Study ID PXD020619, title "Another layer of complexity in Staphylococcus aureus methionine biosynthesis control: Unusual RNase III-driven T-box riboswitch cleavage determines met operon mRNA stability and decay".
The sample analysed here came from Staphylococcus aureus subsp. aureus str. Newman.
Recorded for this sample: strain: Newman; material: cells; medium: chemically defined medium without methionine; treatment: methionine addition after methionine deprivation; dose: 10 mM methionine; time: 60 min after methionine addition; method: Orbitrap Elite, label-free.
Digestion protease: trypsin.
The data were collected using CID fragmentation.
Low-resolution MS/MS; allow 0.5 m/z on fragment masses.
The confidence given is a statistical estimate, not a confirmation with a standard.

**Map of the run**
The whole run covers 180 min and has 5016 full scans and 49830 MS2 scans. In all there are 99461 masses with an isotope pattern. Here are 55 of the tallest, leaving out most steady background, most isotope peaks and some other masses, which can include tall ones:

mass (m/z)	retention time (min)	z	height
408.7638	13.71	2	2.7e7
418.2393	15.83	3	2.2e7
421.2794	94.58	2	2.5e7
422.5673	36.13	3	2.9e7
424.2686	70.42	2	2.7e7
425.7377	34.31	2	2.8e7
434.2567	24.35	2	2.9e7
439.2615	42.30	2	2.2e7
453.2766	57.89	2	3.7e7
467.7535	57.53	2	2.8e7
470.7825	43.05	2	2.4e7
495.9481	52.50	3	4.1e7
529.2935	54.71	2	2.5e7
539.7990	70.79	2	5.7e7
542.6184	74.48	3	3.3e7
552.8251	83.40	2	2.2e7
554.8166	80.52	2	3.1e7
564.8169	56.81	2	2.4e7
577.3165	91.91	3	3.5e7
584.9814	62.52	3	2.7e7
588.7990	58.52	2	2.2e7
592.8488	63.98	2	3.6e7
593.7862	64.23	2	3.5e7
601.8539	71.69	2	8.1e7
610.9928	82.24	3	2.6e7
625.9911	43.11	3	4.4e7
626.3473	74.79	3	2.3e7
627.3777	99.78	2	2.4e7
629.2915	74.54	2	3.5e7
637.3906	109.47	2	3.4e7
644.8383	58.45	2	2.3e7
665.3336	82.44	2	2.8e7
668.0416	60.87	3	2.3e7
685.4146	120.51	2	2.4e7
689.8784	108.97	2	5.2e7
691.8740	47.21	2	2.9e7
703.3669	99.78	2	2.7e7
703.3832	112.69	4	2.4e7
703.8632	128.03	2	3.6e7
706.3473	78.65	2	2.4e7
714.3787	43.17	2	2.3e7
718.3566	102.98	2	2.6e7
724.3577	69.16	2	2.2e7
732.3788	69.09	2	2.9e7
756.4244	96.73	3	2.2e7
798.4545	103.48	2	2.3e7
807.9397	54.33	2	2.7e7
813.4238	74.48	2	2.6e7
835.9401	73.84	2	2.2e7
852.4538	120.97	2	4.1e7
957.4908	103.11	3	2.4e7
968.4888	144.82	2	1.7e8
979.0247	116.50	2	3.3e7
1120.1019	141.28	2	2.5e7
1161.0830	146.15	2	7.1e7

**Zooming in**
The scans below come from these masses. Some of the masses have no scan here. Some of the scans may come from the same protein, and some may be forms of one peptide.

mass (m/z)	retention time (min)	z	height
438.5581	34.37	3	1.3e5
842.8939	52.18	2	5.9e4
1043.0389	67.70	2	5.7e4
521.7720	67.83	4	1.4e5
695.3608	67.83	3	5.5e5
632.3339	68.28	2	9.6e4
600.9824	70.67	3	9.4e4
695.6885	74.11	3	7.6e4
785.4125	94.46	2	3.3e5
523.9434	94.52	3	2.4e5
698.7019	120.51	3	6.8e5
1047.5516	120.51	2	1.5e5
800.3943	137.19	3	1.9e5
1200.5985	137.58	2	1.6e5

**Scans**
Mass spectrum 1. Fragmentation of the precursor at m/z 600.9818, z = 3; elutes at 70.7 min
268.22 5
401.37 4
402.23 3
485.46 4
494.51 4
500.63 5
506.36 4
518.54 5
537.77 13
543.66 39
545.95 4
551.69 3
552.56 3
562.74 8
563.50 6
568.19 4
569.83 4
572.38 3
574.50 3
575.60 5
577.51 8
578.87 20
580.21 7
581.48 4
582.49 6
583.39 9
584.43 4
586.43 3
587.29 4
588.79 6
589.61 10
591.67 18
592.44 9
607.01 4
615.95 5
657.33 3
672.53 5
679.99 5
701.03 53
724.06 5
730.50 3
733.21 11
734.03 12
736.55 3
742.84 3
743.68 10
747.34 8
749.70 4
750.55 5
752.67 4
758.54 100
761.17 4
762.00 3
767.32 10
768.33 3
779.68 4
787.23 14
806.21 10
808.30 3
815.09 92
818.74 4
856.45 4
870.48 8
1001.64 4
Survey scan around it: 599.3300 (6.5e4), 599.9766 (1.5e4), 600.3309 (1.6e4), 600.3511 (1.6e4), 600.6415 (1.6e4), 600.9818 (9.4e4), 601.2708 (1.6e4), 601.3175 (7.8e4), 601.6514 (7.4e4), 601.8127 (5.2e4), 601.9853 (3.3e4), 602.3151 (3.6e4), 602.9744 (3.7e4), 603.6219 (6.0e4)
Peak labels: 747.34 y7, 615.95 y11²⁺, 672.53 y12²⁺ +L, 701.03 y13²⁺ +G, 758.54 y14²⁺ +D, 815.09 y15²⁺ +I, 543.66 y15³⁺, 577.51 y16³⁺ +T, 806.21 y15-H2O²⁺, 537.77 y15-H2O³⁺, 734.03 b14-H2O²⁺
Sequence: ATIDGLQNLKN(deam)AEDVAK (75%); or ATIDGLQN(deam)LKNAEDVAK (10%)
Same sequence; the site is what is uncertain.

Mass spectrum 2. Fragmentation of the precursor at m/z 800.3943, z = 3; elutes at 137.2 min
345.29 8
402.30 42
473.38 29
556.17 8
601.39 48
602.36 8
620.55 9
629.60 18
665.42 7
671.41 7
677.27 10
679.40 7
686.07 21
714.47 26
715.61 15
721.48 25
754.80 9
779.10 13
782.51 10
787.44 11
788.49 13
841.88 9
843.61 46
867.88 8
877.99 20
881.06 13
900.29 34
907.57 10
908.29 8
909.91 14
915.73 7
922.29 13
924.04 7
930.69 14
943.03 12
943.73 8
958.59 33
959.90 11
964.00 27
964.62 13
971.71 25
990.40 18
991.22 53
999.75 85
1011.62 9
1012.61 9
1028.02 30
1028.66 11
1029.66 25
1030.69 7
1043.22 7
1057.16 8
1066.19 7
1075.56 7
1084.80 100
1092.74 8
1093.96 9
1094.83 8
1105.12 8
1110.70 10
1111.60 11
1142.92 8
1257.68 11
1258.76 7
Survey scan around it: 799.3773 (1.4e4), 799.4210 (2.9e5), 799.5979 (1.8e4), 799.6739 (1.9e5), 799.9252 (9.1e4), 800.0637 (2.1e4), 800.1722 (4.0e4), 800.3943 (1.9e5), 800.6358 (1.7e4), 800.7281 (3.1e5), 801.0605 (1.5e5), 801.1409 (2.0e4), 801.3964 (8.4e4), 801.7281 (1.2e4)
Peak labels: 345.29 y3 +LGR, 402.30 y4 +G, 473.38 y5 +A, 601.39 y6 +Q, 714.47 y7 +I, 958.59 y9 +DE, 1029.66 y10 +A, 1110.70 b9, 1257.68 b10 +F, 629.60 b10²⁺, 686.07 b11²⁺ +I, 721.48 b12²⁺ +A, 779.10 b13²⁺ +D, 900.29 b15²⁺ +EI, 964.00 b16²⁺ +Q, 999.75 b17²⁺ +A, 1028.02 b18²⁺ +G, 1084.80 b19²⁺ +L, 1011.62 y10-H2O, 1012.61 y10-NH3, 620.55 b10-H2O²⁺, 1075.56 b19-H2O²⁺, 843.61 y8 or b14²⁺, 602.36 y6 M+1, 715.61 y7 M+1, 1030.69 y10 M+1, 1258.76 b10 M+1
Sequence: ELC(cam)DEHNVLFIADEIQAGLGR (99%)

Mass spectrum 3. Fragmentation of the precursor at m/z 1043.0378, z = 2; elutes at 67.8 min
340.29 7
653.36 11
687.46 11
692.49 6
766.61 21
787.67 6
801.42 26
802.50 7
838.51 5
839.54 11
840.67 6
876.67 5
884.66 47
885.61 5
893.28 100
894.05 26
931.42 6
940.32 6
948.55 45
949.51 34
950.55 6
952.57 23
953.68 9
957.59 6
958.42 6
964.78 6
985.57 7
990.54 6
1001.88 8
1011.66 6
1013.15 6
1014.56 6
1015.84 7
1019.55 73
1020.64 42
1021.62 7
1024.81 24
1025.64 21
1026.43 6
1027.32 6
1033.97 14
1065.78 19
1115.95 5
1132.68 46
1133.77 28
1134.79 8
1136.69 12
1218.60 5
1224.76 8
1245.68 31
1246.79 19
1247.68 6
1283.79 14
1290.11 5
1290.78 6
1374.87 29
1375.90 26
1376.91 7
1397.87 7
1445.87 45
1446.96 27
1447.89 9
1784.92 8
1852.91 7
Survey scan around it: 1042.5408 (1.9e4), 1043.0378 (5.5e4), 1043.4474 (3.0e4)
Peak labels: 687.46 y6, 801.42 y7 +N, 948.55 y8 +F, 1019.55 y9 +A, 1132.68 y10 +I, 1245.68 y11 +I, 1374.87 y12 +E, 1445.87 y13 +A, 787.67 y14²⁺ +K, 1784.92 y16 +PN, 893.28 y16²⁺, 957.59 y17²⁺ +E, 839.54 b8, 952.57 b9 +I, 1065.78 b10 +I, 1136.69 b11 +A, 1283.79 b12 +F, 1397.87 b13 +N, 1852.91 b17, 931.42 y8-NH3, 692.49 b7-H2O, 802.50 y7 M+1, 840.67 b8 M+1, 949.51 y8 M+1, 953.68 b9 M+1, 1020.64 y9 M+1, 1133.77 y10 M+1, 1246.79 y11 M+1, 1375.90 y12 M+1, 1446.96 y13 M+1
Sequence: GIEPNKAEIIAFNGNFHGR isolated at M+1 (99%)

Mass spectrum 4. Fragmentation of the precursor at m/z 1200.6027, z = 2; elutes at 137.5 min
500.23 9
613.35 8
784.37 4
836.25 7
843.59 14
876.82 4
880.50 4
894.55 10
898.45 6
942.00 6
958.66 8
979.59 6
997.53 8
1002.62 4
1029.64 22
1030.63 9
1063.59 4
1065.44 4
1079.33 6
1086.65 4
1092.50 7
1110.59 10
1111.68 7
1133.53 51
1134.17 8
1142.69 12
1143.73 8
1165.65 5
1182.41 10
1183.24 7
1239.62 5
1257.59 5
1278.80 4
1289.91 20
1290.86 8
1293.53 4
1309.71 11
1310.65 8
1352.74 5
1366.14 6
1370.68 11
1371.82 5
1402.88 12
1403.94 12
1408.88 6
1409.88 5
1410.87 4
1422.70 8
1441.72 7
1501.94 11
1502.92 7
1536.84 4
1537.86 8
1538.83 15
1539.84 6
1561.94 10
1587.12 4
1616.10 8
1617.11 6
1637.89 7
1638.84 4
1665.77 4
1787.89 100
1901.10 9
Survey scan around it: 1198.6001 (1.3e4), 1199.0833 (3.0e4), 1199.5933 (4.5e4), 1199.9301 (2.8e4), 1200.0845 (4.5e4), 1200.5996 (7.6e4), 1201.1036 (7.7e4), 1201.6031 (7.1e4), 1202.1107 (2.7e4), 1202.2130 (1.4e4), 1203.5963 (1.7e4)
Peak labels: 843.59 y8, 958.66 y9 +D, 1029.64 y10 +A, 1142.69 y11 +I, 1289.91 y12 +F, 1402.88 y13 +L, 1501.94 y14 +V, 1616.10 y15 +N, 1079.33 y19²⁺, 784.37 b6, 898.45 b7 +N, 997.53 b8 +V, 1110.59 b9 +L, 1257.59 b10 +F, 1370.68 b11 +I, 1441.72 b12 +A, 500.23 b4-H2O, 880.50 b7-H2O, 979.59 b8-H2O, 1092.50 b9-H2O, 1239.62 b10-H2O, 1352.74 b11-H2O, 1538.83 b13-H2O, 1030.63 y10 M+1, 1111.68 b9 M+1, 1143.73 y11 M+1, 1290.86 y12 M+1, 1371.82 b11 M+1, 1403.94 y13 M+1, 1502.92 y14 M+1, 1617.11 y15 M+1
Sequence: ELC(cam)DEHNVLFIADEIQAGLGR isolated at M+1 (90%)

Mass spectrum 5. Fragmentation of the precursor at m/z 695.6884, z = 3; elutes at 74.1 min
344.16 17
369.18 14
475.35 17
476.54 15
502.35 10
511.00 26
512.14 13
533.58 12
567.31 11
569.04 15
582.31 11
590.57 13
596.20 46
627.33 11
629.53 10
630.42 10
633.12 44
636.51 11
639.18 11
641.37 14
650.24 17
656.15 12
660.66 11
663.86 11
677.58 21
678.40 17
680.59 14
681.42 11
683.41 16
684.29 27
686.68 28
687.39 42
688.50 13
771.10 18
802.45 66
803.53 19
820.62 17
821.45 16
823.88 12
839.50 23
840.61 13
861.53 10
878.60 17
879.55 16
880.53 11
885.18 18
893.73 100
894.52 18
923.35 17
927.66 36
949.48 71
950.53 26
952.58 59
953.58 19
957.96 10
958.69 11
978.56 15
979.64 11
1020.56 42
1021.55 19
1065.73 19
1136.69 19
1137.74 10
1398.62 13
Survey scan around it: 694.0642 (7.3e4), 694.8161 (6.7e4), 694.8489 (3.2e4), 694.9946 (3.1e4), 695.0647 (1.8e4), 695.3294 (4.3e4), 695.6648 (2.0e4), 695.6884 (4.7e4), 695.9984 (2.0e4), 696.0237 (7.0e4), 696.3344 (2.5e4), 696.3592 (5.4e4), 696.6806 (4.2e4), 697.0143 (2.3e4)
Peak labels: 369.18 y3 +HGR, 630.42 y5 +NF, 687.39 y6 +G, 802.45 y7 +N(deam), 949.48 y8 +F, 475.35 y8²⁺, 1020.56 y9 +A, 511.00 y9²⁺, 567.31 y10²⁺ +I, 893.73 y16²⁺, 596.20 y16³⁺, 957.96 y17²⁺ +E, 839.50 b8, 952.58 b9 +I, 1065.73 b10 +I, 533.58 b10²⁺, 1136.69 b11 +A, 569.04 b11²⁺, 927.66 b17²⁺, 803.53 y7 M+1, 840.61 b8 M+1, 950.53 y8 M+1, 953.58 b9 M+1, 1021.55 y9 M+1, 1137.74 b11 M+1
Sequence: GIEPNKAEIIAFN(deam)GNFHGR (99%)

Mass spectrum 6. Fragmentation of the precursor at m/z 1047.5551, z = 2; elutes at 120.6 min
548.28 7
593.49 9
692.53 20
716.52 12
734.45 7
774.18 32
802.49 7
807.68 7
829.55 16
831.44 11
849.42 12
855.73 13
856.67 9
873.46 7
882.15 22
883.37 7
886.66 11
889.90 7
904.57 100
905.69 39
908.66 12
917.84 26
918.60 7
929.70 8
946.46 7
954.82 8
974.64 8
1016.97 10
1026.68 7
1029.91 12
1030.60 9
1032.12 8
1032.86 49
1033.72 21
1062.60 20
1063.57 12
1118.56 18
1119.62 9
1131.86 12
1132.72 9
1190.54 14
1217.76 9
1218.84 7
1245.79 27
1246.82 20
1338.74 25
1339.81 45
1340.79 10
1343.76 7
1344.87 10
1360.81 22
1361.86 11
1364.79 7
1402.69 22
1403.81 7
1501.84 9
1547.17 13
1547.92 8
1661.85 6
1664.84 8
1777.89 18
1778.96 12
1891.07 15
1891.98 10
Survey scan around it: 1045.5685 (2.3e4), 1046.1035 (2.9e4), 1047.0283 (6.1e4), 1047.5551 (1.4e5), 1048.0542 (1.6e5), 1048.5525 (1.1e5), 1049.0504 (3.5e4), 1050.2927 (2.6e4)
Peak labels: 593.49 y5, 692.53 y6 +V, 807.68 y7 +D, 904.57 y8 +P, 1032.86 y9 +K, 1131.86 y10 +V, 1245.79 y11 +N, 1360.81 y12 +D, 774.18 y13²⁺ +W, 1661.85 y14 +D, 882.15 y15²⁺ +T, 917.84 y16²⁺ +A, 548.28 b5, 734.45 b6 +W, 849.42 b7 +D, 1062.60 b9 +NV, 1190.54 b10 +K, 1402.69 b12 +PD, 1501.84 b13 +V, 1664.84 b14 +Y, 1777.89 b15 +I, 1891.07 b16 +L, 974.64 b17²⁺ +G, 886.66 y8-H2O, 1343.76 y12-NH3, 908.66 y16-H2O²⁺, 716.52 b6-H2O, 831.44 b7-H2O, 946.46 b8-NH3, 905.69 y8 M+1, 1033.72 y9 M+1, 1063.57 b9 M+1, 1132.72 y10 M+1, 1246.82 y11 M+1, 1361.86 y12 M+1, 1403.81 b12 M+1, 1778.96 b15 M+1, 1891.98 b16 M+1
Sequence: LFATDWDNVKPDVYILGK (90%)

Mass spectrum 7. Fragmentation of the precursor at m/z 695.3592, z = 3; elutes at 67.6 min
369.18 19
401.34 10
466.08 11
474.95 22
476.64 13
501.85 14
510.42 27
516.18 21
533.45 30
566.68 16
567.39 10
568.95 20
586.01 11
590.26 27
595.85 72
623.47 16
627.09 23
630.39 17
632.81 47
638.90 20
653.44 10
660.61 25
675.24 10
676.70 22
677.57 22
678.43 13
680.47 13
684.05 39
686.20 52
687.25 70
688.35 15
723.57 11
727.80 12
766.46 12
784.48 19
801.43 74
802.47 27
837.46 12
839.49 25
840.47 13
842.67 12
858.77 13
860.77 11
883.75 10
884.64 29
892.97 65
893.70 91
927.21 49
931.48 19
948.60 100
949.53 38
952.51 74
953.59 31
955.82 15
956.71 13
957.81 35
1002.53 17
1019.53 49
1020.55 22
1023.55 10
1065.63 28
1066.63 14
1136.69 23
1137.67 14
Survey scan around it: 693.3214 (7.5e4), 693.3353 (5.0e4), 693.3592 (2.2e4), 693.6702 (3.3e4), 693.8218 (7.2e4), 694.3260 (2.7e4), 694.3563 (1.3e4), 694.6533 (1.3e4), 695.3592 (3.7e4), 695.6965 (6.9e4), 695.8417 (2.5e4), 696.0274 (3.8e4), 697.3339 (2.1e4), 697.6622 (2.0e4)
Compared with scan 5, the neutral mass is about 0.99 Da lighter. The peaks in common include scan 5's b11²⁺, b17²⁺, y3, y5, y6, y8²⁺, y16³⁺ and y17²⁺.
Peak labels: 369.18 y3 +HGR, 516.18 y4 +F, 630.39 y5 +N, 687.25 y6 +G, 801.43 y7 +N, 401.34 y7²⁺, 948.60 y8 +F, 474.95 y8²⁺, 1019.53 y9 +A, 510.42 y9²⁺, 623.47 y11²⁺ +II, 723.57 y13²⁺ +AE, 892.97 y16²⁺ +PNK, 595.85 y16³⁺, 957.81 y17²⁺ +E, 839.49 b8, 952.51 b9 +I, 1065.63 b10 +I, 533.45 b10²⁺, 1136.69 b11 +A, 568.95 b11²⁺, 858.77 b16²⁺, 927.21 b17²⁺ +H, 955.82 b18²⁺ +G, 931.48 y8-NH3, 1002.53 y9-NH3, 688.35 y6 M+1, 802.47 y7 M+1, 840.47 b8 M+1, 949.53 y8 M+1, 953.59 b9 M+1, 1020.55 y9 M+1, 1066.63 b10 M+1, 1137.67 b11 M+1
Sequence: GIEPNKAEIIAFNGNFHGR (99%)

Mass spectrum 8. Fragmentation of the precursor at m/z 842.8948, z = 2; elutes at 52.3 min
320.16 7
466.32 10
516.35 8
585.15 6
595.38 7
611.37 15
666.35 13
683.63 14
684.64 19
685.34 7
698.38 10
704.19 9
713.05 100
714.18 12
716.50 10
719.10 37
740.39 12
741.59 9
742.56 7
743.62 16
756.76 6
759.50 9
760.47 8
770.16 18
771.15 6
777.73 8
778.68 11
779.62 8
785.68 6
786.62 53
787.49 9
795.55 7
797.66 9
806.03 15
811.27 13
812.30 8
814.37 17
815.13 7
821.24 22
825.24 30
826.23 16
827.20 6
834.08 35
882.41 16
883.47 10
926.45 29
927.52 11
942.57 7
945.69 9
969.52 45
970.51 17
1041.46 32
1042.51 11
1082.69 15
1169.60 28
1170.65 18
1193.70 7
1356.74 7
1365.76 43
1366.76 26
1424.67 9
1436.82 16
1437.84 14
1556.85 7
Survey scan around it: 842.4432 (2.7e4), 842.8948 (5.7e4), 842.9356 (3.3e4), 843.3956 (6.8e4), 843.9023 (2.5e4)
Peak labels: 466.32 y3 +YQR, 595.38 y4 +E, 666.35 y5 +A, 795.55 y6 +E, 882.41 y7 +S, 969.52 y8 +S, 1082.69 y9 +L, 1169.60 y10 +S, 1365.76 y12 +PV, 683.63 y12²⁺, 1436.82 y13 +A, 719.10 y13²⁺, 320.16 b3 +TM(ox)A, 516.35 b5 +PV, 716.50 b7 +SL, 698.38 b7-H2O, 834.08 precursor-H2O²⁺, 883.47 y7 M+1, 970.51 y8 M+1, 1170.65 y10 M+1, 1366.76 y12 M+1, 1437.84 y13 M+1
Sequence: TM(ox)APVSLSSEAEYQR (99%)

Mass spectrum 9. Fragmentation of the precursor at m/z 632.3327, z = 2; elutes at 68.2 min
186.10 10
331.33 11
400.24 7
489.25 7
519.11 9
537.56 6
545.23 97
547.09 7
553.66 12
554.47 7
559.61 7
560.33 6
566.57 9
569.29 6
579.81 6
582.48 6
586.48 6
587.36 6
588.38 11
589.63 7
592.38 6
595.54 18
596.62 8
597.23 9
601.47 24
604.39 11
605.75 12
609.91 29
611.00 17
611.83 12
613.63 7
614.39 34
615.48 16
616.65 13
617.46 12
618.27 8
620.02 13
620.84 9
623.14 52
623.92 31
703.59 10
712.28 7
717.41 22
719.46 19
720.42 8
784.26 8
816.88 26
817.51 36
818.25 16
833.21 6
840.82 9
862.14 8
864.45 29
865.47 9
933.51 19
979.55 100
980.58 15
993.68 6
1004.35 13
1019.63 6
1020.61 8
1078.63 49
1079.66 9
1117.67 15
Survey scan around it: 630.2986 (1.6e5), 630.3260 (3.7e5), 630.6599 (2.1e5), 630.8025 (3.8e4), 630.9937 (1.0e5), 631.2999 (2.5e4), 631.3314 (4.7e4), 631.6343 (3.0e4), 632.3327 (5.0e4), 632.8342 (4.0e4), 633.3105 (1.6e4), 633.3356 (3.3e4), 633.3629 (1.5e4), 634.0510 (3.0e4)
Peak labels: 331.33 y3 +ALK, 545.23 y5 +VD, 717.41 y7 +GD, 864.45 y8 +F, 979.55 y9 +D, 1078.63 y10 +V, 400.24 b3 +K(cam)VD, 604.39 b5 +FG, 719.46 b6 +D, 818.25 b7 +V, 933.51 b8 +D, 1004.35 b9 +A, 1117.67 b10 +L, 586.48 b5-H2O, 623.14 precursor-H2O²⁺, 720.42 b6 M+1, 865.47 y8 M+1, 980.58 y9 M+1, 1079.66 y10 M+1
Sequence: K(cam)VDFGDVDALK (45%); or (cam)-KVDFGDVDALK (45%)
Same sequence; the site is what is uncertain.

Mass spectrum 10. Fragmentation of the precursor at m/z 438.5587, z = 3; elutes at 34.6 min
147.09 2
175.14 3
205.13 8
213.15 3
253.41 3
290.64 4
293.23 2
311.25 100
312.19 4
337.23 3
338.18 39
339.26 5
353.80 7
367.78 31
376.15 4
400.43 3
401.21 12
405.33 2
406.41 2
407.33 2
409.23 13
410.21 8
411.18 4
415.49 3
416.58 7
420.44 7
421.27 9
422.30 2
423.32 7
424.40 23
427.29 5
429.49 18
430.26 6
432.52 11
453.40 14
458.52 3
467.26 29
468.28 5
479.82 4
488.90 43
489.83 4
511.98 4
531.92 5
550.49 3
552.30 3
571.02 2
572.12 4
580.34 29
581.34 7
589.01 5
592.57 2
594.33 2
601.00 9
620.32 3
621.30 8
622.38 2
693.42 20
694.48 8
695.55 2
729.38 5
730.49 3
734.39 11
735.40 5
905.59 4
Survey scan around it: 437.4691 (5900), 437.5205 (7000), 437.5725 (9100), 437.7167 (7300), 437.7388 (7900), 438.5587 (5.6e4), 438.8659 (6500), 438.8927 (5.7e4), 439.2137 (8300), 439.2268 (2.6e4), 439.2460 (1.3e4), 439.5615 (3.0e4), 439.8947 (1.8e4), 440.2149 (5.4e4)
Peak labels: 175.14 y1 +R, 338.18 y2 +Y, 467.26 y3 +E, 580.34 y4 +L, 693.42 y5 +I, 905.59 y7 +PD, 453.40 y7²⁺, 589.01 y9²⁺ +RD, 409.23 b3 +HRD, 205.13 b3²⁺, 621.30 b5 +PD, 311.25 b5²⁺, 734.39 b6 +I, 367.78 b6²⁺, 424.40 b7²⁺ +L, 488.90 b8²⁺ +E, 432.52 precursor-H2O³⁺, 468.28 y3 M+1, 581.34 y4 M+1, 622.38 b5 M+1, 694.48 y5 M+1, 735.40 b6 M+1
Sequence: HRDPDILEYR (99%)

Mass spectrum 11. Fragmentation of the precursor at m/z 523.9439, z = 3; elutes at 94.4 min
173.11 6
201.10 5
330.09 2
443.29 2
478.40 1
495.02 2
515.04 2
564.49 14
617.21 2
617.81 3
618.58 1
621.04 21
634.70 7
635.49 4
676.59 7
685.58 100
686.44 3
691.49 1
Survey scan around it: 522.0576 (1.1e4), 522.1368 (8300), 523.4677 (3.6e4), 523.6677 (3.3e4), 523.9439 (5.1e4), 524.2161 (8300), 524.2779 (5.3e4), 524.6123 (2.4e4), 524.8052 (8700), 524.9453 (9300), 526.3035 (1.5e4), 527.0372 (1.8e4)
Peak labels: 564.49 y9²⁺, 621.04 y10²⁺ +L, 685.58 y11²⁺ +E, 201.10 b2 +SL, 330.09 b3 +E, 443.29 b4 +L, 173.11 a2
Sequence: SLELGDYFKEQLK (90%)

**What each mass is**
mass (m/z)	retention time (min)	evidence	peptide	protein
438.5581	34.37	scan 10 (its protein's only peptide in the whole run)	HRDPDILEYR	Osmoprotectant transporter (A0A0H3KEA8) (rests on one peptide)
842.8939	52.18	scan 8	TM(ox)APVSLSSEAEYQR	rocD2
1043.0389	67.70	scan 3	GIEPNKAEIIAFNGNFHGR isolated at M+1	rocD2
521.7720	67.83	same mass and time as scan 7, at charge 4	GIEPNKAEIIAFNGNFHGR	rocD2
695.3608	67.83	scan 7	GIEPNKAEIIAFNGNFHGR	rocD2
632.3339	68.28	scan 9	K(cam)VDFGDVDALK (site uncertain)	rocD2
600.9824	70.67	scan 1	ATIDGLQNLKN(deam)AEDVAK (uncertain)	rpsE, if the peptide is right
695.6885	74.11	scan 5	GIEPNKAEIIAFN(deam)GNFHGR	rocD2
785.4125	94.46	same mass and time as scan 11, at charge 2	SLELGDYFKEQLK	rocD2
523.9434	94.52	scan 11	SLELGDYFKEQLK	rocD2
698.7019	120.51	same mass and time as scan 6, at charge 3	LFATDWDNVKPDVYILGK	rocD2
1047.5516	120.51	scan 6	LFATDWDNVKPDVYILGK	rocD2
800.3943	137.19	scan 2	ELC(cam)DEHNVLFIADEIQAGLGR	rocD2
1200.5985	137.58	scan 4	ELC(cam)DEHNVLFIADEIQAGLGR isolated at M+1	rocD2

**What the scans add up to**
- Scans 2, 3, 4, 5, 6, 7, 8, 9 and 11: 6 peptides of Ornithine aminotransferase 2 (rocD2, P60297). These scans cover residues 126-159, 170-180, 214-234, 238-255 and 312-324 of its 396 residues.